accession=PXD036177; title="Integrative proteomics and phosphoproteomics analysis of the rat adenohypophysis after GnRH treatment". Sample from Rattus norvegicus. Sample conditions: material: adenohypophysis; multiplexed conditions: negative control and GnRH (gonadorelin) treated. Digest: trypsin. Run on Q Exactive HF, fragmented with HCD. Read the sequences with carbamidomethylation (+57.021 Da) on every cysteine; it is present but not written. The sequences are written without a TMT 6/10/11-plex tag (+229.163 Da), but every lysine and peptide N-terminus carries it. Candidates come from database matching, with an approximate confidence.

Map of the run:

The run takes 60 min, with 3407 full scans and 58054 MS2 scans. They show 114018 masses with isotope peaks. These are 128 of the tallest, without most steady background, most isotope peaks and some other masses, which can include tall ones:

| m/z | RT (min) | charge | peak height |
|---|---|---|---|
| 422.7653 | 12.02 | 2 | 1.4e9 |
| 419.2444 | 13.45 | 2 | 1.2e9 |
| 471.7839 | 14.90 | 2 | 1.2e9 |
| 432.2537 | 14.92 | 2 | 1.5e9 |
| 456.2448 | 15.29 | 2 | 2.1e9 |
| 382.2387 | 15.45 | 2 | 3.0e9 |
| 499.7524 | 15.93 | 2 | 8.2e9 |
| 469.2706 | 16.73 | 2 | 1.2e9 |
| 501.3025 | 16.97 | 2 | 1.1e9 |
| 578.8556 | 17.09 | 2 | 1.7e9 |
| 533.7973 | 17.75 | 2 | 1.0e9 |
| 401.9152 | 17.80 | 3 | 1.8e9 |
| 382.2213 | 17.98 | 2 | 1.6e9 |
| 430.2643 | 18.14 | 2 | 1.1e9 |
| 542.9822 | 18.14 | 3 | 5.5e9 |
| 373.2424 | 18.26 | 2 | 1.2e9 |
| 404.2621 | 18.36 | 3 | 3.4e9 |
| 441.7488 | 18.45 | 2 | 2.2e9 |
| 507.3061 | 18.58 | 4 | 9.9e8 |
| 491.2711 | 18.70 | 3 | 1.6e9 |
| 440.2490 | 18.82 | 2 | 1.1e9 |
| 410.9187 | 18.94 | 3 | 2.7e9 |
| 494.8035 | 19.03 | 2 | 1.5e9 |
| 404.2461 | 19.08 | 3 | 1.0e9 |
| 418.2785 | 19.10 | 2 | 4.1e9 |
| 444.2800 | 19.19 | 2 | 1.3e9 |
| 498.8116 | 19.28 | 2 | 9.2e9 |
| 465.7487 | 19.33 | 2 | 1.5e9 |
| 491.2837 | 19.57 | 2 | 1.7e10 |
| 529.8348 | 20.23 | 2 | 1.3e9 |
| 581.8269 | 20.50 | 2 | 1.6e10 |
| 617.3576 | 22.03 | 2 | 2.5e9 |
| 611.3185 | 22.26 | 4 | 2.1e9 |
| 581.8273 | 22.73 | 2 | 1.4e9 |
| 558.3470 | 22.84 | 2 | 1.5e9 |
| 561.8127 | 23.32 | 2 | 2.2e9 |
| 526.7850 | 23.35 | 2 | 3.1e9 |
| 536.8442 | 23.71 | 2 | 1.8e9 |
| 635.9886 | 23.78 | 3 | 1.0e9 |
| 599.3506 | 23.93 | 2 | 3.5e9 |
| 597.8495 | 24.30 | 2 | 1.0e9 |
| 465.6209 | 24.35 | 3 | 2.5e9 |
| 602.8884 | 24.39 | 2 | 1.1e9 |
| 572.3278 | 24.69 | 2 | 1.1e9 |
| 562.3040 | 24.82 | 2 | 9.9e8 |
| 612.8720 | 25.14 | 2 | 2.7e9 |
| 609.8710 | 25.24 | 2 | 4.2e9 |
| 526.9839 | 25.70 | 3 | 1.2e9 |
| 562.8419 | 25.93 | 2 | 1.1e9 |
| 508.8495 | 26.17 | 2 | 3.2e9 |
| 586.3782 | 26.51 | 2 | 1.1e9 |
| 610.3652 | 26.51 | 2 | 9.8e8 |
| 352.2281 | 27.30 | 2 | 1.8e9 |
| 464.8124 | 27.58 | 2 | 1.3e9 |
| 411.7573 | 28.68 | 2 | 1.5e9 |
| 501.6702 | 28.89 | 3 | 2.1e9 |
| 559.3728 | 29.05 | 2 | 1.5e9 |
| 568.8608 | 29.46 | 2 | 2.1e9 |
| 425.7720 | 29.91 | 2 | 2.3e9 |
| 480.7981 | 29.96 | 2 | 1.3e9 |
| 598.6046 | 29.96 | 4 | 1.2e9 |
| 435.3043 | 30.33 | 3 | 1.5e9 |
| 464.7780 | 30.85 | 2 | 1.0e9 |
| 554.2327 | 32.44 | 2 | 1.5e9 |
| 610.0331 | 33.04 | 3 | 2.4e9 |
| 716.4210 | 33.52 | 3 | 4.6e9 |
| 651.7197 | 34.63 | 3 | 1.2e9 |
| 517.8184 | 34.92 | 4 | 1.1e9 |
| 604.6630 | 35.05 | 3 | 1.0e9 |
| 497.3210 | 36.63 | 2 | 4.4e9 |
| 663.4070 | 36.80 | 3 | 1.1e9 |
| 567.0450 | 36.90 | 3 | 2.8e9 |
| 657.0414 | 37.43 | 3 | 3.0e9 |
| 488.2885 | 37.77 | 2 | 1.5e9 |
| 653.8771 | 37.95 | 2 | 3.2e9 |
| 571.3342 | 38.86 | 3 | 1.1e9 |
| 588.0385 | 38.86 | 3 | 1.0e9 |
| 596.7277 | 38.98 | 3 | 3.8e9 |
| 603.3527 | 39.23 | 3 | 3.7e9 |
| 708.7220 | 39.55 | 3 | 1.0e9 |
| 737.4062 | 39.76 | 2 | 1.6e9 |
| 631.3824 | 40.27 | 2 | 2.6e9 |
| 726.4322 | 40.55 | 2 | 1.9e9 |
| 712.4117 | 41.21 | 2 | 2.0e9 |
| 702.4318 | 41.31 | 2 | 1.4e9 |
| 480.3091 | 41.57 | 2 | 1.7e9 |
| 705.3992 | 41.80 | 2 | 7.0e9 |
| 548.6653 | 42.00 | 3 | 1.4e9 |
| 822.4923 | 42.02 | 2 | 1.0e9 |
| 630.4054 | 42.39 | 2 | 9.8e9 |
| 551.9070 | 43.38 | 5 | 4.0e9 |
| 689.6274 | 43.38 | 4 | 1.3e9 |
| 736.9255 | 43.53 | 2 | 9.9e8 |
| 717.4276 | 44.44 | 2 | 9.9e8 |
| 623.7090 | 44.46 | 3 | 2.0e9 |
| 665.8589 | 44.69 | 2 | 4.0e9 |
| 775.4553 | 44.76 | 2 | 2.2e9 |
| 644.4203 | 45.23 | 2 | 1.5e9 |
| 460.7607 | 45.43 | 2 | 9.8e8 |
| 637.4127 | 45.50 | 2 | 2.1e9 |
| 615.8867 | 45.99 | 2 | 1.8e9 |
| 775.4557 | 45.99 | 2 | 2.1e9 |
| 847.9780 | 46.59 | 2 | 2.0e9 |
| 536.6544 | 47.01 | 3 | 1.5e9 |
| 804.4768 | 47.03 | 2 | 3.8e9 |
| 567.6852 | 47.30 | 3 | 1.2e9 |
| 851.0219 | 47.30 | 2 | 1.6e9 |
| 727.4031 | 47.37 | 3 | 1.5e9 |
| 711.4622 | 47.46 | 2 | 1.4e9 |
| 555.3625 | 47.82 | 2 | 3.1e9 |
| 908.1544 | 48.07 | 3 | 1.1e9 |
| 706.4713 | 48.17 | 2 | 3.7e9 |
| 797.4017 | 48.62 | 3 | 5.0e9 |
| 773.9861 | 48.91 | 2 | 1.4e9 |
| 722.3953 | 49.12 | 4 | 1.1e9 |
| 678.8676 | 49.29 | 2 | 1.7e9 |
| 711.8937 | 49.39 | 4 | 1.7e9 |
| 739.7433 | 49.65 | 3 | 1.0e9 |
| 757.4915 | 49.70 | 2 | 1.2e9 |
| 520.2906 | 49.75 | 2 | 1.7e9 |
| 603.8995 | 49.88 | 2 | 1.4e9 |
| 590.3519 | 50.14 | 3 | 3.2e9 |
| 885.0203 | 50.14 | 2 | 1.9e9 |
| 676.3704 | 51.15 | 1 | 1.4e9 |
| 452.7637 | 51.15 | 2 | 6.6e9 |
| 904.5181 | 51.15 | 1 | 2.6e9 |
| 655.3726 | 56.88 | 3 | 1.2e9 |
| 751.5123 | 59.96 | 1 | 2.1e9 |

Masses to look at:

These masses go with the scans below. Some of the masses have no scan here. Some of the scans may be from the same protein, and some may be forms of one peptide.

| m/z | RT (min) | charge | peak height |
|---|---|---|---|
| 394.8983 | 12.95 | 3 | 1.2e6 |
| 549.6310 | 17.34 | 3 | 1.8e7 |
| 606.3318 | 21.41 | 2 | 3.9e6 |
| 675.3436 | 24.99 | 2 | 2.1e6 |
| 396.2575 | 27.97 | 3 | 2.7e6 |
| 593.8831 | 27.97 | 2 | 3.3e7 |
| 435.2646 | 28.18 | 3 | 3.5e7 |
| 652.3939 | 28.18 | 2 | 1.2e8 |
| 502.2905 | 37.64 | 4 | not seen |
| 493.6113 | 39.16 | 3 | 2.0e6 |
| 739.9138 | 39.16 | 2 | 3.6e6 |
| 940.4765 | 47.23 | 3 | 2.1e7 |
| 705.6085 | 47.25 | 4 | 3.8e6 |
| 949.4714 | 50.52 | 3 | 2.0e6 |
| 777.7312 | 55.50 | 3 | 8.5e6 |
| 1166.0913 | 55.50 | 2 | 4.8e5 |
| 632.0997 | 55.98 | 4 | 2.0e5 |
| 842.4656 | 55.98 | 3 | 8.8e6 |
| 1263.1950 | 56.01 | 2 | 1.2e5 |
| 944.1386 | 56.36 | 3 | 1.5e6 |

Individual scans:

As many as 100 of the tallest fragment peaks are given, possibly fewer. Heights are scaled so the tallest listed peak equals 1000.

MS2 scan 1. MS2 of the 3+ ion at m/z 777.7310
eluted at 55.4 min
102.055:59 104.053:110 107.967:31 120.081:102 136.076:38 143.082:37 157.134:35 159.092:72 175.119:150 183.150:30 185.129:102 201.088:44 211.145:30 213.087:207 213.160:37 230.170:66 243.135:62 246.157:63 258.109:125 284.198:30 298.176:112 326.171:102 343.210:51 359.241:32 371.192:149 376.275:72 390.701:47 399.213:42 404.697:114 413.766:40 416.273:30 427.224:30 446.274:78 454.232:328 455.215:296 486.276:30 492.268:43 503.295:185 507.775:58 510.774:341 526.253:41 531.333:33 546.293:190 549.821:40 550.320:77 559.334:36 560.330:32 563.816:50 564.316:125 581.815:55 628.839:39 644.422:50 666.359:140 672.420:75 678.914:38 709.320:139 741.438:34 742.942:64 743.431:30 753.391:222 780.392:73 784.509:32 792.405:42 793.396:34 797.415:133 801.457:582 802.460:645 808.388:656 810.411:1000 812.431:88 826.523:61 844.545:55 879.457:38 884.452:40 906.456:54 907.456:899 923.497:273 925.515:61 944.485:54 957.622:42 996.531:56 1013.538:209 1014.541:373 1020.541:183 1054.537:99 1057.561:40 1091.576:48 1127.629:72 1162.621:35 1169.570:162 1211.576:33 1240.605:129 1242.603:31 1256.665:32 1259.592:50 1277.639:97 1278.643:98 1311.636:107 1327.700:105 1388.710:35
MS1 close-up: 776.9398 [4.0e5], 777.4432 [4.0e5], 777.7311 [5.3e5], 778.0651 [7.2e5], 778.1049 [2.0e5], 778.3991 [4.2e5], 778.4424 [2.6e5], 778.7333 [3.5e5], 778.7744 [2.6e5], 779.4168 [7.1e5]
Suggested sequence: FDCGVVIAADMLGSYGSLAR
How sure: very high, 99%
From: Proteasome subunit beta type-4 (Psmb4, P34067)
Peak identities: 175.12 -> y1, 246.16 -> y2, 359.24 -> y3, 446.27 -> y4, 503.30 -> y5, 666.36 -> y6, 753.39 -> y7, 810.41 -> y8, 923.50 -> y9, 1054.54 -> y10, 1169.57 -> y11, 1240.61 -> y12, 1311.64 -> y13, 492.27 -> b2, 709.32 -> b4, 808.39 -> b5, 907.46 -> b6, 1020.54 -> b7, 1091.58 -> b8, 1162.62 -> b9, 1277.64 -> b10, 792.41 -> y8-H2O, 780.39 -> a5, 879.46 -> a6, 143.08 -> internal AA, 157.13 -> internal IA-CO, 185.13 -> internal IA, 213.16 -> internal VI, 258.11 -> internal AAD, 284.20 -> internal VIA, 371.19 -> internal IAAD, 104.05 -> M immonium, 120.08 -> F immonium, 136.08 -> Y immonium, 230.17 -> whole tag, 1278.64 -> b10 isotope

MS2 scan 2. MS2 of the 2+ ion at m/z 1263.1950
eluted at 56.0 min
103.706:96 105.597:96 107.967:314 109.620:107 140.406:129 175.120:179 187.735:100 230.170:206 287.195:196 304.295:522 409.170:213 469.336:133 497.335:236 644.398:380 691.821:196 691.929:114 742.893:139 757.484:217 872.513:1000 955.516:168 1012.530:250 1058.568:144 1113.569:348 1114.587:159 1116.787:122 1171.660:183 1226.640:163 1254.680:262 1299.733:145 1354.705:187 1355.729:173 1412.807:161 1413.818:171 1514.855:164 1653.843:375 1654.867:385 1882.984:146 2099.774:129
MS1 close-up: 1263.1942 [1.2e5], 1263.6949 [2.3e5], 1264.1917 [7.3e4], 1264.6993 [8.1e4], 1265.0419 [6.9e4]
Suggested sequence: GPLFIDWIQLTGPQNEVVNR
How sure: very high, 99%
From: Coxsackie virus and adenovirus receptor-like 1 (Cxadrl1, G3V9H2)
Peak identities: 175.12 -> y1, 1012.53 -> y9, 1113.57 -> y10, 1226.64 -> y11, 1354.71 -> y12, 1653.84 -> y14, 287.20 -> b1, 497.34 -> b3, 644.40 -> b4, 757.48 -> b5, 872.51 -> b6, 1058.57 -> b7, 1171.66 -> b8, 1299.73 -> b9, 1412.81 -> b10, 469.34 -> a3, 1254.68 -> precursor-NH3++, 230.17 -> whole tag, 1413.82 -> b10 isotope

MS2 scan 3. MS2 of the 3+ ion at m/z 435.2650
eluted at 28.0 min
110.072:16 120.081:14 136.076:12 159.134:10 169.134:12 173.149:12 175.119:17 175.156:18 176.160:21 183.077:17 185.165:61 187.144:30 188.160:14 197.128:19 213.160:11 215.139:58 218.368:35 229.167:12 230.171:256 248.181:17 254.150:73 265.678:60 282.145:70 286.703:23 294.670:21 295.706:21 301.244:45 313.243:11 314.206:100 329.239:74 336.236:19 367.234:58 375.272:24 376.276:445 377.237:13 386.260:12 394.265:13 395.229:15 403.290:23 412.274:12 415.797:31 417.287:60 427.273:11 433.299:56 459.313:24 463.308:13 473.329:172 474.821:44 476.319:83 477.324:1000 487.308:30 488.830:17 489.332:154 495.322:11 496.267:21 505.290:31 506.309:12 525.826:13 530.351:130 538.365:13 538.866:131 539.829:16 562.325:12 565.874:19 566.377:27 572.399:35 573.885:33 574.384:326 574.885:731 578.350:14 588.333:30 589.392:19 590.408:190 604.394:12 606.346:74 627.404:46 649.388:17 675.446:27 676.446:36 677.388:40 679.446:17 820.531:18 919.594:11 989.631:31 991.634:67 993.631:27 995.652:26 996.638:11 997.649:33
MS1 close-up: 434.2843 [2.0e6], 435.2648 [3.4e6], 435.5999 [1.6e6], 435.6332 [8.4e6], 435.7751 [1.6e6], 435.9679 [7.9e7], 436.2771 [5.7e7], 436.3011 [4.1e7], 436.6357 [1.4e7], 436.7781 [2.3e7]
Suggested sequence: FQTAPPGK
How sure: very high, 99%
From: Mitochondrial carnitine/acylcarnitine carrier protein (Slc25a20, P97521)
Peak identities: 376.28 -> y1, 433.30 -> y2, 530.35 -> y3, 265.68 -> y3++, 627.40 -> y4, 314.21 -> y4++, 377.24 -> b1, 606.35 -> b3, 677.39 -> b4, 588.33 -> b3-H2O, 578.35 -> a3, 649.39 -> a4, 120.08 -> F immonium, 230.17 -> whole tag

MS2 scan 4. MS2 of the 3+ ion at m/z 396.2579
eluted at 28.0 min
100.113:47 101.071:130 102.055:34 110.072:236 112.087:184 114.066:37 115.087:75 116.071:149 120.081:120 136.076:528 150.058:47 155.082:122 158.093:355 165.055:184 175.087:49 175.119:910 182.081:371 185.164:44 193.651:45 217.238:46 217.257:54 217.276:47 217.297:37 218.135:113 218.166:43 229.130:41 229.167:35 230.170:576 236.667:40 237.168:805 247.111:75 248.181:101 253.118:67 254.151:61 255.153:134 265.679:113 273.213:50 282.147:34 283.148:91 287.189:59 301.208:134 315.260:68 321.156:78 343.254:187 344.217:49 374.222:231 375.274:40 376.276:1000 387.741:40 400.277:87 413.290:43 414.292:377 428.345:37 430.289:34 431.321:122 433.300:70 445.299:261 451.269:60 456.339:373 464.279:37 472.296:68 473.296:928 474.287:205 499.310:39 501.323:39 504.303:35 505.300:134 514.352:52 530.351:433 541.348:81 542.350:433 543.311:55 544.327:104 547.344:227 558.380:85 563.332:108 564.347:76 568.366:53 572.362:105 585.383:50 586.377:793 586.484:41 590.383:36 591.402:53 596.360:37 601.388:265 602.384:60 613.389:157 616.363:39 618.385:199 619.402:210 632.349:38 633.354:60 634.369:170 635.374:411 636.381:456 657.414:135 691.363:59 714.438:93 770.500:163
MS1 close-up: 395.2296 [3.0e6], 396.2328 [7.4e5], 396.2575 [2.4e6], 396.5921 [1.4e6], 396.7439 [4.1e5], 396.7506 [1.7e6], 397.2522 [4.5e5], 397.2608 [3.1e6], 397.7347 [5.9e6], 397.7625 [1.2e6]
Suggested sequence: GSVLAGPK
How sure: very high, 99%
From: Wiskott-Aldrich syndrome protein family member (Wasf2, Q5FWU0)
Peak identities: 376.28 -> y1, 237.17 -> y2++, 530.35 -> y3, 265.68 -> y3++, 601.39 -> y4, 287.19 -> b1, 374.22 -> b2, 473.30 -> b3, 586.38 -> b4, 657.41 -> b5, 714.44 -> b6, 568.37 -> b4-H2O, 445.30 -> a3, 558.38 -> a4, 230.17 -> whole tag

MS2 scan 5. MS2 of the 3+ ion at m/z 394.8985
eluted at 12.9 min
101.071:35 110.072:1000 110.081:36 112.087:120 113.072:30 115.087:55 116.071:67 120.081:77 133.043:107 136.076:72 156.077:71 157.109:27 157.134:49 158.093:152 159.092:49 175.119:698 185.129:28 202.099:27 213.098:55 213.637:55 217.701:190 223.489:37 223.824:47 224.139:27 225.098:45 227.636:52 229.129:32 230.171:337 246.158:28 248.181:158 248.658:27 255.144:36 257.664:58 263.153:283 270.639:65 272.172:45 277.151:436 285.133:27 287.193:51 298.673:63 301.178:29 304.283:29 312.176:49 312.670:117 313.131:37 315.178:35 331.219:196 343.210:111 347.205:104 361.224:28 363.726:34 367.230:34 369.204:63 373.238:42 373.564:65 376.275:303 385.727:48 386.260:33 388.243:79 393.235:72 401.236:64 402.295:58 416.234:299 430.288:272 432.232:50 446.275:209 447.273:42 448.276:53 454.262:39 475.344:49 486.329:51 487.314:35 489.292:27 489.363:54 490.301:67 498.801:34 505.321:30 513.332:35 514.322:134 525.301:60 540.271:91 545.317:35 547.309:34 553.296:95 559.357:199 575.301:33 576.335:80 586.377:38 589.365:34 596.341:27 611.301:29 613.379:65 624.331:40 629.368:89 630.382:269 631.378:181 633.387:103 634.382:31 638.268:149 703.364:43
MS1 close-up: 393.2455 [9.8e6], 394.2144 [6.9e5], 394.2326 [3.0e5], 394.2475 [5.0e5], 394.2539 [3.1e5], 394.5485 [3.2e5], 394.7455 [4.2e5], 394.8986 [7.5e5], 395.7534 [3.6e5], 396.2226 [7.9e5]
Suggested sequence: GEHALVTAR
How sure: very high, 99%
From: Formin 1 (Fmn1, D4A4Y9)
Peak identities: 175.12 -> y1, 246.16 -> y2, 347.21 -> y3, 446.28 -> y4, 559.36 -> y5, 287.19 -> b1, 416.23 -> b2, 553.30 -> b3, 277.15 -> b3++, 624.33 -> b4, 312.67 -> b4++, 157.11 -> y1-H2O, 158.09 -> y1-NH3, 229.13 -> y2-NH3, 388.24 -> a2, 525.30 -> a3, 157.13 -> internal AL-CO, 185.13 -> internal AL, 110.07 -> H immonium, 112.09 -> R-NH3 immonium, 230.17 -> whole tag

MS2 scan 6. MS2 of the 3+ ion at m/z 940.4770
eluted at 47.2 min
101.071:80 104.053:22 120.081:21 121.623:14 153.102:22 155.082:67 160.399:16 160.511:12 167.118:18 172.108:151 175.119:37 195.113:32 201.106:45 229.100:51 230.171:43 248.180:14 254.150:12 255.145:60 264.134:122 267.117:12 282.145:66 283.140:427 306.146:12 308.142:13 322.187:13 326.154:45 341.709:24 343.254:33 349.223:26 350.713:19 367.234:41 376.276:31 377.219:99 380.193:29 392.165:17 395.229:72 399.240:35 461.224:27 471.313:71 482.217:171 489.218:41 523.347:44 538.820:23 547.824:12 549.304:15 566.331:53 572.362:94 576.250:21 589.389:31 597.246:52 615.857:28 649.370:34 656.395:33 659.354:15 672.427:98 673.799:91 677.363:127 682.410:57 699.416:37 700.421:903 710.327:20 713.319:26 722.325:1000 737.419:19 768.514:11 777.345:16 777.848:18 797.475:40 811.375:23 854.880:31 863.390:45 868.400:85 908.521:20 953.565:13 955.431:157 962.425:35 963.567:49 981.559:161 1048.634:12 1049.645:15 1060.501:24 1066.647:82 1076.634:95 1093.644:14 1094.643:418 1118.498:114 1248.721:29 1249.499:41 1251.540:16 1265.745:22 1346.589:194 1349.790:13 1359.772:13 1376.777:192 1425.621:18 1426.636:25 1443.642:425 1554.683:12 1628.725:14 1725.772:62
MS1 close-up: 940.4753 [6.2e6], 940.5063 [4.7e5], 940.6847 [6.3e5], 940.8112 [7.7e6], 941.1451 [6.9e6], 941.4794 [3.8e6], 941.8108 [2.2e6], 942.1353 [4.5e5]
Suggested sequence: LQTQPPSLPGQPPMYSGTIDCFR
How sure: very high, 99%
From: Mitochondrial carnitine/acylcarnitine carrier protein (Slc25a20, P97521)
Peak identities: 175.12 -> y1, 322.19 -> y2, 482.22 -> y3, 597.25 -> y4, 710.33 -> y5, 811.38 -> y6, 868.40 -> y7, 955.43 -> y8, 1118.50 -> y9, 1346.59 -> y11, 673.80 -> y11++, 1443.64 -> y12, 722.33 -> y12++, 1628.73 -> y14, 1725.77 -> y15, 863.39 -> y15++, 1060.50 -> y19++, 343.25 -> b1, 471.31 -> b2, 572.36 -> b3, 700.42 -> b4, 797.48 -> b5, 981.56 -> b7, 1094.64 -> b8, 1248.72 -> b10, 1376.78 -> b11, 1425.62 -> y12-H2O, 713.32 -> y12-H2O++, 1554.68 -> y13-NH3, 777.35 -> y13-H2O++, 777.85 -> y13-NH3++, 854.88 -> y15-NH3++, 682.41 -> b4-H2O, 1076.63 -> b8-H2O, 672.43 -> a4, 953.57 -> a7, 1066.65 -> a8, 155.08 -> internal PG, 167.12 -> internal PP-CO, 195.11 -> internal PP, 201.11 -> internal PM-CO, 229.10 -> internal PM, 264.13 -> internal PPS-H2O, 282.15 -> internal PPS, 283.14 -> internal PGQ, 326.15 -> internal PPM, 380.19 -> internal PGQP, 392.17 -> internal PMY, 395.23 -> internal PPSL, 489.22 -> internal PPMY, 549.30 -> internal PPSLPG, 576.25 -> internal PPMYS, 101.07 -> Q immonium, 104.05 -> M immonium, 120.08 -> F immonium, 230.17 -> whole tag, 1426.64 -> y12-H2O isotope

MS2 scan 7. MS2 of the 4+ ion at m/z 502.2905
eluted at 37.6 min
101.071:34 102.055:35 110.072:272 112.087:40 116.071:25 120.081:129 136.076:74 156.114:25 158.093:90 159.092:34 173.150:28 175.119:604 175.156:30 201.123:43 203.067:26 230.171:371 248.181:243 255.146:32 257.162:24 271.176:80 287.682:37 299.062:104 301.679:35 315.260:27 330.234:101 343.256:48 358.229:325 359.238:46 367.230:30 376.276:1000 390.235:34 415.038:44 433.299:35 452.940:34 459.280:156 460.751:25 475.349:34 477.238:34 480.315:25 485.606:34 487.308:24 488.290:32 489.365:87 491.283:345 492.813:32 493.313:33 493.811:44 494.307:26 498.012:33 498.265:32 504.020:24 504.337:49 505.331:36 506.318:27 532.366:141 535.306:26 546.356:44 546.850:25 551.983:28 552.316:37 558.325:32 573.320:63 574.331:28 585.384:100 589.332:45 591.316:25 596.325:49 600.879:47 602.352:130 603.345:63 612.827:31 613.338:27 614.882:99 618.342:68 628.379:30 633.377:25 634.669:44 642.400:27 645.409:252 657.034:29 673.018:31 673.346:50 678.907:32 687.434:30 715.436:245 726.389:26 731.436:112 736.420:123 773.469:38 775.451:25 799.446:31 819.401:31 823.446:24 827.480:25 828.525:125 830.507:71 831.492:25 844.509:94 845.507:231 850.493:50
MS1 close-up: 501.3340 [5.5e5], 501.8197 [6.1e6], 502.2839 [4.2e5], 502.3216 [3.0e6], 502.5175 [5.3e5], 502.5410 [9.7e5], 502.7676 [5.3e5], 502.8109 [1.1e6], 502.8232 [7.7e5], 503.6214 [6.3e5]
Suggested sequence: TQNPM[Oxidation]VTGTSVLGVK
How sure: high, 90%
From: Proteasome subunit beta type-4 (Psmb4, P34067)
Peak identities: 376.28 -> y1, 475.35 -> y2, 532.37 -> y3, 459.28 -> b2, 573.32 -> b3, 101.07 -> Q immonium, 230.17 -> whole tag

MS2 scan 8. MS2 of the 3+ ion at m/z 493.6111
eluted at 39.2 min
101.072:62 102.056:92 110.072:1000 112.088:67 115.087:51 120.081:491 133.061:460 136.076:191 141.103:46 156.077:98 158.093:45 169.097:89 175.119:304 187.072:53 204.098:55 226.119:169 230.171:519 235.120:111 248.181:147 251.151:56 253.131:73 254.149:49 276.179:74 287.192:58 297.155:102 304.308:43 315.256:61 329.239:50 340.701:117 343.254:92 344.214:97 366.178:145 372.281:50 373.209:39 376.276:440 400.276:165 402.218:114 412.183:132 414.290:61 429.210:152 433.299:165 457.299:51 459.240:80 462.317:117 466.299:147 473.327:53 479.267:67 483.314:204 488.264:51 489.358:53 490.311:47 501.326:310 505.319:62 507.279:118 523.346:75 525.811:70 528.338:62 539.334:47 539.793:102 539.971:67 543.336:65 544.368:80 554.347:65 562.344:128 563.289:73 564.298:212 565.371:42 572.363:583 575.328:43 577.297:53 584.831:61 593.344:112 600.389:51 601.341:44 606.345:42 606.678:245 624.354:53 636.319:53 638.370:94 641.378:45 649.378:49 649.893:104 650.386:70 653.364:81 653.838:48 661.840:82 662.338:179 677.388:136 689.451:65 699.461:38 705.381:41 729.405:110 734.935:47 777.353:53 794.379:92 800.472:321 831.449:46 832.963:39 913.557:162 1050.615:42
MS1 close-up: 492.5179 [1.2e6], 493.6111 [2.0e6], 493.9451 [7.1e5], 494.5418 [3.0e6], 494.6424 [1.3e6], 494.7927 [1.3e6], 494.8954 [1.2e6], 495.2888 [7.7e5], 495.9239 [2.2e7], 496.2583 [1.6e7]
Suggested sequence: GLTALDIHPQAN
How sure: very high, 99%
From: Regulatory associated protein of MTOR, complex 1 (Rptor, D3ZDU2)
Peak identities: 133.06 -> y1, 204.10 -> y2, 429.21 -> y4, 794.38 -> y7, 287.19 -> b1, 400.28 -> b2, 501.33 -> b3, 572.36 -> b4, 800.47 -> b6, 913.56 -> b7, 1050.62 -> b8, 525.81 -> b8++, 638.37 -> b10++, 187.07 -> y2-NH3, 412.18 -> y4-NH3, 777.35 -> y7-NH3, 483.31 -> b3-H2O, 554.35 -> b4-H2O, 372.28 -> a2, 473.33 -> a3, 544.37 -> a4, 297.16 -> internal PQA, 366.18 -> internal DIH, 101.07 -> Q immonium, 110.07 -> H immonium, 230.17 -> whole tag

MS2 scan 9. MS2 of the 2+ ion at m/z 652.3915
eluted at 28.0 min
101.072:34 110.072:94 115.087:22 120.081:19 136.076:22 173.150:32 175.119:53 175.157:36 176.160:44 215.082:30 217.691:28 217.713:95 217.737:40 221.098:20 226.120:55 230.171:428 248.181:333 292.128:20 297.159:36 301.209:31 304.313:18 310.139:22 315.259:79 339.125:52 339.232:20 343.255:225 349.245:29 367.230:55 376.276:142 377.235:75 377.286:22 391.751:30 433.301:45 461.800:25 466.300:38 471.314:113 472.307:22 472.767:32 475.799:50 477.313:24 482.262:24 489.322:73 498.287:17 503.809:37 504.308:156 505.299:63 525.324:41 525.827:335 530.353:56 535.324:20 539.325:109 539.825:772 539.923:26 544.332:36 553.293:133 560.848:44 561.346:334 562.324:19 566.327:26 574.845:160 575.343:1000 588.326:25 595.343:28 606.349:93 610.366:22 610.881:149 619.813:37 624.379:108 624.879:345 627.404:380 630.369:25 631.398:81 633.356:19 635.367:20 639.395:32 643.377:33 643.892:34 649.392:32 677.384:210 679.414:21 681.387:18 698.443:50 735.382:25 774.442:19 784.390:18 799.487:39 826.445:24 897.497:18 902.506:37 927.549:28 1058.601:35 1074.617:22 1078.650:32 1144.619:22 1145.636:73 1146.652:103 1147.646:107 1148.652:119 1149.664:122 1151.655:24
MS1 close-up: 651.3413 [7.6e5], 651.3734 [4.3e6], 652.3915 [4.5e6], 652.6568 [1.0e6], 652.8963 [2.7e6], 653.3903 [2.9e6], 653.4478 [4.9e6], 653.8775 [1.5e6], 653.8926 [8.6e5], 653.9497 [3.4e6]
The same neutral mass as scan 3, in a different charge state and at about the same time. Recurring here: that scan's b1, b3, b4, y1, y2, y3 and y4.
Suggested sequence: FQTAPPGK
How sure: very high, 99%
From: Mitochondrial carnitine/acylcarnitine carrier protein (Slc25a20, P97521)
Peak identities: 376.28 -> y1, 433.30 -> y2, 530.35 -> y3, 627.40 -> y4, 698.44 -> y5, 799.49 -> y6, 927.55 -> y7, 377.24 -> b1, 505.30 -> b2, 606.35 -> b3, 677.38 -> b4, 774.44 -> b5, 349.25 -> a1, 649.39 -> a4, 101.07 -> Q immonium, 120.08 -> F immonium, 230.17 -> whole tag

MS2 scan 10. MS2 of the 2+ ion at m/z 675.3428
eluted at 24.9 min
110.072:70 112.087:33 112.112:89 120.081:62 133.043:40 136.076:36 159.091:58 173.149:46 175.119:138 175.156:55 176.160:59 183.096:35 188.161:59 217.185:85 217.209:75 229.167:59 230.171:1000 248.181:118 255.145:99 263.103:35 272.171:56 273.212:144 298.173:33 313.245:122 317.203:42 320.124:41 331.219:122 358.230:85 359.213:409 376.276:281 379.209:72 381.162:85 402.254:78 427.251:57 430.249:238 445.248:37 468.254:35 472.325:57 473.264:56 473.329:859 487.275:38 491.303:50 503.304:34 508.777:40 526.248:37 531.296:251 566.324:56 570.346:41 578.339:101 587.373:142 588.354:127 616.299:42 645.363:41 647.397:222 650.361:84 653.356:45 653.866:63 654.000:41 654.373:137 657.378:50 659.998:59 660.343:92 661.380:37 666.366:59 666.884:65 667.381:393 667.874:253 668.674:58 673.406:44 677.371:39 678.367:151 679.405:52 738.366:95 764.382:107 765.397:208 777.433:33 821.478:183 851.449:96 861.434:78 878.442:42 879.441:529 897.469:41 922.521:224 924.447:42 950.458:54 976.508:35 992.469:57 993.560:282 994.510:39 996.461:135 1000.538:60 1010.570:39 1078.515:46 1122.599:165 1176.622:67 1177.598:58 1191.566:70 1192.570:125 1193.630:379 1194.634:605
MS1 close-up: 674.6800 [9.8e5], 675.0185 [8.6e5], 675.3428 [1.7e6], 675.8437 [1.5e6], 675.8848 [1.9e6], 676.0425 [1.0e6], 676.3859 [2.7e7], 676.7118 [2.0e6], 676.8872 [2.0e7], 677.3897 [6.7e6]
Suggested sequence: QYENWQPR
How sure: high, 90%
From: Regulatory associated protein of MTOR, complex 1 (Rptor, D3ZDU2)
Peak identities: 175.12 -> y1, 272.17 -> y2, 992.47 -> y7, 358.23 -> b1, 764.38 -> b4, 950.46 -> b5, 1078.52 -> b6, 255.15 -> y2-NH3, 112.09 -> R-NH3 immonium, 136.08 -> Y immonium, 159.09 -> W immonium, 230.17 -> whole tag

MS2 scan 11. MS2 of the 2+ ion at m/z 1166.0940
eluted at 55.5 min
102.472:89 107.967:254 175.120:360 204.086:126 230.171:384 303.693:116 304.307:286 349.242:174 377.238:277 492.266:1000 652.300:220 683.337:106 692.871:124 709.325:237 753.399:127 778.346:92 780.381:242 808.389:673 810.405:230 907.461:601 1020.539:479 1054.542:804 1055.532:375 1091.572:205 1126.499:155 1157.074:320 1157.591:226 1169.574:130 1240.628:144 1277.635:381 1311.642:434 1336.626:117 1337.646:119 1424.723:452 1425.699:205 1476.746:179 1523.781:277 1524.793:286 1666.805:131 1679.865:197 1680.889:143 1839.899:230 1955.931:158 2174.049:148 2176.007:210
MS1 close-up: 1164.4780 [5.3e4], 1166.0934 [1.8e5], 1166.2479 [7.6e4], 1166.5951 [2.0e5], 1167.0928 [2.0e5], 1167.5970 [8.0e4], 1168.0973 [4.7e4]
The same neutral mass as scan 1, in a different charge state and at about the same time. Shared peaks include that scan's b8, b10, y1, y7, y8, y10, y11 and y13.
Suggested sequence: FDCGVVIAADMLGSYGSLAR
How sure: very high, 99%
From: Proteasome subunit beta type-4 (Psmb4, P34067)
Peak identities: 175.12 -> y1, 753.40 -> y7, 810.41 -> y8, 1054.54 -> y10, 1169.57 -> y11, 1311.64 -> y13, 1424.72 -> y14, 1523.78 -> y15, 1679.87 -> y17, 1839.90 -> y18, 377.24 -> b1, 492.27 -> b2, 652.30 -> b3, 709.33 -> b4, 808.39 -> b5, 907.46 -> b6, 1020.54 -> b7, 1091.57 -> b8, 1277.64 -> b10, 349.24 -> a1, 1157.07 -> precursor-H2O++, 1157.59 -> precursor-NH3++, 230.17 -> whole tag, 1524.79 -> y15 isotope

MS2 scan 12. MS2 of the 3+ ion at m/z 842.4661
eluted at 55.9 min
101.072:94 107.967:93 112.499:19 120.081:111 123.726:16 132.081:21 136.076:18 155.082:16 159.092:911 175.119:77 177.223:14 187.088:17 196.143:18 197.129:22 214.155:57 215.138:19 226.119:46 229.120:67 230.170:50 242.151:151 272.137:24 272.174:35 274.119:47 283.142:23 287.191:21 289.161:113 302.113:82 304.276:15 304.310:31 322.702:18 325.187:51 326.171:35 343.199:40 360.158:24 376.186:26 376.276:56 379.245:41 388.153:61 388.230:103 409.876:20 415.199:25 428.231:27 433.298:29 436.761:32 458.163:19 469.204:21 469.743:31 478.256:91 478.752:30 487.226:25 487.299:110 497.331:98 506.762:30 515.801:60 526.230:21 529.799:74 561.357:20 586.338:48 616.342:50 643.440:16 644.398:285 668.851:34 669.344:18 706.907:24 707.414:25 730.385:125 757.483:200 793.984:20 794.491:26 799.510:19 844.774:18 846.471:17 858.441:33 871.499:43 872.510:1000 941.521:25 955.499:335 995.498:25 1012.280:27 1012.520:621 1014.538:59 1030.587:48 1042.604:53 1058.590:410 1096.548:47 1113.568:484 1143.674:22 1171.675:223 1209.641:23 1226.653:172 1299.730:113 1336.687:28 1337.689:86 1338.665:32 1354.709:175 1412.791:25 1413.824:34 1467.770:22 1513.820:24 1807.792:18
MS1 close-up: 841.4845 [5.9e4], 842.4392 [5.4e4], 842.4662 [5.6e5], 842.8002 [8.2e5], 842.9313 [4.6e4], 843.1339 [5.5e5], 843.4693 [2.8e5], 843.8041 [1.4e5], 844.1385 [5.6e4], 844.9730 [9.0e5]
The same neutral mass as scan 2, in a different charge state and at about the same time. The peaks in common include scan 2's b7, b8, b9, y1, y9, y10, y11 and y12.
Suggested sequence: GPLFIDWIQLTGPQNEVVNR
How sure: very high, 99%
From: Coxsackie virus and adenovirus receptor-like 1 (Cxadrl1, G3V9H2)
Peak identities: 175.12 -> y1, 289.16 -> y2, 388.23 -> y3, 487.30 -> y4, 616.34 -> y5, 730.39 -> y6, 858.44 -> y7, 955.50 -> y8, 478.26 -> y8++, 1012.52 -> y9, 506.76 -> y9++, 1113.57 -> y10, 1226.65 -> y11, 1354.71 -> y12, 287.19 -> b1, 497.33 -> b3, 644.40 -> b4, 757.48 -> b5, 872.51 -> b6, 1058.59 -> b7, 1171.68 -> b8, 1299.73 -> b9, 272.14 -> y2-NH3, 469.74 -> y8-NH3++, 995.50 -> y9-NH3, 1096.55 -> y10-NH3, 1336.69 -> y12-H2O, 1337.69 -> y12-NH3, 668.85 -> y12-H2O++, 669.34 -> y12-NH3++, 1030.59 -> a7, 1143.67 -> a8, 155.08 -> internal GP, 197.13 -> internal LT-H2O, 214.16 -> internal IQ-CO, 215.14 -> internal LT, 226.12 -> internal PQ, 229.12 -> internal ID, 242.15 -> internal IQ, 274.12 -> internal DW-CO, 283.14 -> internal GPQ, 302.11 -> internal DW, 325.19 -> internal QLT-H2O, 343.20 -> internal QLT, 376.19 -> internal FID, 415.20 -> internal IDW, 428.23 -> internal WIQ, 469.20 -> internal PQNE, 101.07 -> Q immonium, 120.08 -> F immonium, 159.09 -> W immonium, 230.17 -> whole tag

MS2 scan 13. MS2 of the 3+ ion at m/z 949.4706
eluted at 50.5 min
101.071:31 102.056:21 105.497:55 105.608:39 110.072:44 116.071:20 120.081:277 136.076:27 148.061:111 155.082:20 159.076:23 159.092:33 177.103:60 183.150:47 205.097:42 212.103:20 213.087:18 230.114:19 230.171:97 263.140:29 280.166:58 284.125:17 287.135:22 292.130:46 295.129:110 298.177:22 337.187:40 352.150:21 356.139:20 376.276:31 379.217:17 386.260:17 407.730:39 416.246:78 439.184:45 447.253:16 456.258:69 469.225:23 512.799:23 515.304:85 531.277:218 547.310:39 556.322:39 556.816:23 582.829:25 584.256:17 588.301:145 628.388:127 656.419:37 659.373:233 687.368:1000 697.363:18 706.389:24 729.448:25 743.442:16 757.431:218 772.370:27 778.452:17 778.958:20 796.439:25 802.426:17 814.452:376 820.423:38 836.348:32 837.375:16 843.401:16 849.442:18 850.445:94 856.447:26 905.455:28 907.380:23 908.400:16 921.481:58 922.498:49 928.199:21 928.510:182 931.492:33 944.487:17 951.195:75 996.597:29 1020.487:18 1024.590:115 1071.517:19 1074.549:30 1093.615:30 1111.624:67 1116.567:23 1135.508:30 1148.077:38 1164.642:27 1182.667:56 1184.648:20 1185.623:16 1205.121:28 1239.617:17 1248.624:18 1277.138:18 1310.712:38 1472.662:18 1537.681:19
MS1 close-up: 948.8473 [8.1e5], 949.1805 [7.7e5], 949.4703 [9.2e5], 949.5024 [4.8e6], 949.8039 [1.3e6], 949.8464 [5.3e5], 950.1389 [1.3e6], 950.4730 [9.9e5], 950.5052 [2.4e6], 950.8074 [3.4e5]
Suggested sequence: GVEIEGPLSAQTNWDIAHM[Oxidation]ISGFE
How sure: very high, 99%
From: Proteasome subunit beta type-4 (Psmb4, P34067)
Peak identities: 148.06 -> y1, 295.13 -> y2, 352.15 -> y3, 439.18 -> y4, 1020.49 -> y9, 1135.51 -> y10, 386.26 -> b2, 515.30 -> b3, 628.39 -> b4, 757.43 -> b5, 814.45 -> b6, 1024.59 -> b8, 1111.62 -> b9, 1182.67 -> b10, 1310.71 -> b11, 1074.55 -> b18++, 1148.08 -> b19++, 843.40 -> y8-CH4SO, 1071.52 -> y10-CH4SO, 796.44 -> b6-H2O, 1093.62 -> b9-H2O, 1164.64 -> b10-H2O, 1239.62 -> b21-NH3++, 996.60 -> a8, 280.17 -> internal PLS-H2O, 284.13 -> internal EGP, 287.14 -> internal SAQ, 292.13 -> internal SGF, 298.18 -> internal PLS, 356.14 -> internal AHM[Oxidation], 469.23 -> internal IAHM[Oxidation], 101.07 -> Q immonium, 102.06 -> E immonium, 110.07 -> H immonium, 120.08 -> F immonium, 159.09 -> W immonium, 230.17 -> whole tag

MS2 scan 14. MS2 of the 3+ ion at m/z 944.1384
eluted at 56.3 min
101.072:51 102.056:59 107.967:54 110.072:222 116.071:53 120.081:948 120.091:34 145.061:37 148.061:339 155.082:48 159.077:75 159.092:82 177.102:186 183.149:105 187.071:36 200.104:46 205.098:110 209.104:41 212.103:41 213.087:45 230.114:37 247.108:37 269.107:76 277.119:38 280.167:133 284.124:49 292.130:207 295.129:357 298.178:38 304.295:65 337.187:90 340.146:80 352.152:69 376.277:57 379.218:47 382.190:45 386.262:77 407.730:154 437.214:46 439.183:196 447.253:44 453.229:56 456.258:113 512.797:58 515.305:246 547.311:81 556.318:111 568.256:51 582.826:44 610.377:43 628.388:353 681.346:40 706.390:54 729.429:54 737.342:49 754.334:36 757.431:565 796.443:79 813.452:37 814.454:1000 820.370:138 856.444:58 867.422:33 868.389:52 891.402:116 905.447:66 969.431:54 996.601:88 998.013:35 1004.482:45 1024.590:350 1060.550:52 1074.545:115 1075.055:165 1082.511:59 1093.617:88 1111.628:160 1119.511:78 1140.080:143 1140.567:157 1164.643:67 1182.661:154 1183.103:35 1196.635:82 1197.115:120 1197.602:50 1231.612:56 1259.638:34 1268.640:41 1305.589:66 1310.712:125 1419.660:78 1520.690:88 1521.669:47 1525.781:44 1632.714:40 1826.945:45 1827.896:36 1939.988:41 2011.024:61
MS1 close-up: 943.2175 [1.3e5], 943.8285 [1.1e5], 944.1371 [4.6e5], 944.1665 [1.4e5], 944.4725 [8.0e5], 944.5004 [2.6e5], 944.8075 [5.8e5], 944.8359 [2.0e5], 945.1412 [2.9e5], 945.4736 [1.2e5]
Compared with scan 13, this peptide measures about 16.00 Da lighter. Recurring here: scan 13's b9, b10, b11, b18++, y1, y2, y3 and y4. Shifted by that mass, divided by the ion's charge: that scan's b19++ to 1140.08, y9 to 1004.48, y10 to 1119.51.
Suggested sequence: GVEIEGPLSAQTNWDIAHMISGFE
How sure: very high, 99%
From: Proteasome subunit beta type-4 (Psmb4, P34067)
Peak identities: 148.06 -> y1, 295.13 -> y2, 352.15 -> y3, 439.18 -> y4, 820.37 -> y7, 891.40 -> y8, 1004.48 -> y9, 1119.51 -> y10, 1305.59 -> y11, 1419.66 -> y12, 1520.69 -> y13, 386.26 -> b2, 515.31 -> b3, 628.39 -> b4, 757.43 -> b5, 814.45 -> b6, 1024.59 -> b8, 1111.63 -> b9, 1182.66 -> b10, 1310.71 -> b11, 1525.78 -> b13, 1826.95 -> b15, 1939.99 -> b16, 2011.02 -> b17, 1074.55 -> b18++, 1140.08 -> b19++, 1196.64 -> b20++, 1268.64 -> b22++, 277.12 -> y2-H2O, 610.38 -> b4-H2O, 796.44 -> b6-H2O, 1093.62 -> b9-H2O, 1164.64 -> b10-H2O, 1231.61 -> b21-NH3++, 1259.64 -> b22-H2O++, 996.60 -> a8, 145.06 -> internal SG, 155.08 -> internal GP, 159.08 -> internal SA, 177.10 -> internal GF-CO, 187.07 -> internal EG, 200.10 -> internal AQ, 205.10 -> internal GF, 209.10 -> internal AH, 212.10 -> internal QT-H2O, 230.11 -> internal QT, 269.11 -> internal HM, 280.17 -> internal PLS-H2O, 284.12 -> internal EGP, 292.13 -> internal SGF, 298.18 -> internal PLS, 340.15 -> internal AHM, 382.19 -> internal HMI, 437.21 -> internal DIAH, 453.23 -> internal IAHM, 101.07 -> Q immonium, 102.06 -> E immonium, 110.07 -> H immonium, 120.08 -> F immonium, 159.09 -> W immonium, 1075.06 -> b18++ isotope

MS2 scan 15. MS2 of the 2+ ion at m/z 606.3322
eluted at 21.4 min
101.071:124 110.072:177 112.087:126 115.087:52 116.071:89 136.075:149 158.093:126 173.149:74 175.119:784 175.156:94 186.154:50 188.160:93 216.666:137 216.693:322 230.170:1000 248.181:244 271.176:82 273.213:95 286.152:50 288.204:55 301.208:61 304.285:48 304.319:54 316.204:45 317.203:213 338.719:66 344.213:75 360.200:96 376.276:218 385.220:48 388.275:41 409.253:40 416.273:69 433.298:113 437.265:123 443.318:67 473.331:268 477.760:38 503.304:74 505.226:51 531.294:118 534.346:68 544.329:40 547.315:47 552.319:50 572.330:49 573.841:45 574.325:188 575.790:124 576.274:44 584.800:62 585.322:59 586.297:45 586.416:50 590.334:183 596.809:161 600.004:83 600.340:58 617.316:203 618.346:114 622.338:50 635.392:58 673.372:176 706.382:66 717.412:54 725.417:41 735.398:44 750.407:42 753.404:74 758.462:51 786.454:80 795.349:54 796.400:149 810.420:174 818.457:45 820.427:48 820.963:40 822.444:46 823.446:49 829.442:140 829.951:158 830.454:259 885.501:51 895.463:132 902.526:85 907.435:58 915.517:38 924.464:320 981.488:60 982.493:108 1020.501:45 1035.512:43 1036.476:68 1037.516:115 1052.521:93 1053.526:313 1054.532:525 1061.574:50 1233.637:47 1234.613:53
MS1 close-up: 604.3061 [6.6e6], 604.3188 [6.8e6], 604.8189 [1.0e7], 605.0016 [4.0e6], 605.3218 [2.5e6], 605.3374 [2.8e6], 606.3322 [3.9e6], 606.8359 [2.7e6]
Suggested sequence: SVSSYGNIR
How sure: very high, 99%
From: Regulatory associated protein of MTOR, complex 1 (Rptor, D3ZDU2)
Peak identities: 175.12 -> y1, 288.20 -> y2, 622.34 -> y5, 796.40 -> y7, 895.46 -> y8, 317.20 -> b1, 416.27 -> b2, 503.30 -> b3, 590.33 -> b4, 753.40 -> b5, 810.42 -> b6, 924.46 -> b7, 158.09 -> y1-NH3, 271.18 -> y2-NH3, 385.22 -> y3-NH3, 572.33 -> b4-H2O, 735.40 -> b5-H2O, 907.44 -> b7-NH3, 388.28 -> a2, 112.09 -> R-NH3 immonium, 136.08 -> Y immonium, 230.17 -> whole tag
Probably mixed in: NTVELQPESGKR, charge 3, m/z 606.02; its peaks: 544.33 -> b3, 673.37 -> b4, 786.45 -> b5, 902.53 -> y6

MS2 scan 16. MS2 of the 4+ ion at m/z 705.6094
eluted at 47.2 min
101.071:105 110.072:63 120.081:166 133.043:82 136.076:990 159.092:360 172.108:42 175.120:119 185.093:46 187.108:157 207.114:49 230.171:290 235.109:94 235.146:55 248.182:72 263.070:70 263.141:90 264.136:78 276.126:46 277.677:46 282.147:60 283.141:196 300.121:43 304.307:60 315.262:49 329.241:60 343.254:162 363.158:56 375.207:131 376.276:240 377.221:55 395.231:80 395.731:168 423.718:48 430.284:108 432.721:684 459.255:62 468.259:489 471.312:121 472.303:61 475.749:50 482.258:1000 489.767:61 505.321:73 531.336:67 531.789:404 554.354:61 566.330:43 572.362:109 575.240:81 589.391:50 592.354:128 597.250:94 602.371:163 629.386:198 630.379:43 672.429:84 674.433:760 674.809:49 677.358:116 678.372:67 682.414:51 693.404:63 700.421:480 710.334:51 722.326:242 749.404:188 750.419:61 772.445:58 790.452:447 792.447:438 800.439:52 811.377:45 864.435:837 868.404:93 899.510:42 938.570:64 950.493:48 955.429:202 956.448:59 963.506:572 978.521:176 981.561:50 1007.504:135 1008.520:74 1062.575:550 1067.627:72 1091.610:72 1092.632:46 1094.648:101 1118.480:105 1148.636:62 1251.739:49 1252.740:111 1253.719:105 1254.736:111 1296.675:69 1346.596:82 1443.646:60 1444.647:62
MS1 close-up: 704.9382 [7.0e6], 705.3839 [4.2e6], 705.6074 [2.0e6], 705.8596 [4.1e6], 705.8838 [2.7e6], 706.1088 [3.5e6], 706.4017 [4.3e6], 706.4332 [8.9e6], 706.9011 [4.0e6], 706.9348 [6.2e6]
Same neutral mass as scan 6, in a different charge state and at about the same time. Recurring here: scan 6's y5, y6, y7, y8, y9, y11, y12 and y12++.
Suggested sequence: LQTQPPSLPGQPPMYSGTIDCFR
How sure: very high, 99%
From: Mitochondrial carnitine/acylcarnitine carrier protein (Slc25a20, P97521)
Peak identities: 175.12 -> y1, 597.25 -> y4, 710.33 -> y5, 811.38 -> y6, 868.40 -> y7, 955.43 -> y8, 1118.48 -> y9, 1346.60 -> y11, 1443.65 -> y12, 722.33 -> y12++, 343.25 -> b1, 471.31 -> b2, 572.36 -> b3, 700.42 -> b4, 981.56 -> b7, 1094.65 -> b8, 554.35 -> b3-H2O, 682.41 -> b4-H2O, 315.26 -> a1, 672.43 -> a4, 264.14 -> internal PPS-H2O, 282.15 -> internal PPS, 283.14 -> internal PGQ, 395.23 -> internal PPSL, 101.07 -> Q immonium, 120.08 -> F immonium, 133.04 -> C(cam) immonium, 136.08 -> Y immonium, 230.17 -> whole tag, 1444.65 -> y12 isotope

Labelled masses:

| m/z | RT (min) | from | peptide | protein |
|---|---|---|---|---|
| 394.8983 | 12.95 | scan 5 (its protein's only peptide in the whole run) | GEHALVTAR | Fmn1 (rests on one peptide) |
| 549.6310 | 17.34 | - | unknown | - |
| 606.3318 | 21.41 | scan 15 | SVSSYGNIR | Rptor |
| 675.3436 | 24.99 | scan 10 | QYENWQPR | Rptor |
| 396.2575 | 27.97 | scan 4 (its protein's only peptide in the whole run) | GSVLAGPK | Wasf2 (rests on one peptide) |
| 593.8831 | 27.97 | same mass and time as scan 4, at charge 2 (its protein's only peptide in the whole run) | GSVLAGPK | Wasf2 (rests on one peptide) |
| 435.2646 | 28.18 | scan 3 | FQTAPPGK | Slc25a20 |
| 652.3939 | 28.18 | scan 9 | FQTAPPGK | Slc25a20 |
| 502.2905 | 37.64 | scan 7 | TQNPM[Oxidation]VTGTSVLGVK | Psmb4 |
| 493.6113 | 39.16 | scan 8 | GLTALDIHPQAN | Rptor |
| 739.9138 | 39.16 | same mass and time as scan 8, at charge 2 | GLTALDIHPQAN | Rptor |
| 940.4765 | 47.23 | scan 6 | LQTQPPSLPGQPPMYSGTIDCFR | Slc25a20 |
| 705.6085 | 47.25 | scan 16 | LQTQPPSLPGQPPMYSGTIDCFR | Slc25a20 |
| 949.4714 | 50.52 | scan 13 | GVEIEGPLSAQTNWDIAHM[Oxidation]ISGFE | Psmb4 |
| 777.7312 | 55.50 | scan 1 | FDCGVVIAADMLGSYGSLAR | Psmb4 |
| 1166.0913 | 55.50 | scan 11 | FDCGVVIAADMLGSYGSLAR | Psmb4 |
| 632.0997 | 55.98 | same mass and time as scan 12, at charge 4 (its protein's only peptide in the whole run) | GPLFIDWIQLTGPQNEVVNR | Cxadrl1 (rests on one peptide) |
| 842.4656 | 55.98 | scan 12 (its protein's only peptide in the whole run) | GPLFIDWIQLTGPQNEVVNR | Cxadrl1 (rests on one peptide) |
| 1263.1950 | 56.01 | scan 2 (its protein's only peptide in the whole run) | GPLFIDWIQLTGPQNEVVNR | Cxadrl1 (rests on one peptide) |
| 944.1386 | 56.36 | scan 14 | GVEIEGPLSAQTNWDIAHMISGFE | Psmb4 |

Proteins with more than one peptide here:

- Scans 1, 7, 11, 13 and 14: 3 peptides of Proteasome subunit beta type-4 (Psmb4, P34067). These scans cover residues 45-79 and 240-263 of its 263 residues.
- Scans 3, 6, 9 and 16: 2 peptides of Mitochondrial carnitine/acylcarnitine carrier protein (Slc25a20, P97521). These scans cover residues 38-60 and 237-244 of its 301 residues.
- Scans 8, 10 and 15: 3 peptides of Regulatory associated protein of MTOR, complex 1 (Rptor, D3ZDU2). These scans cover residues 127-134, 737-745 and 1273-1284 of its 1353 residues.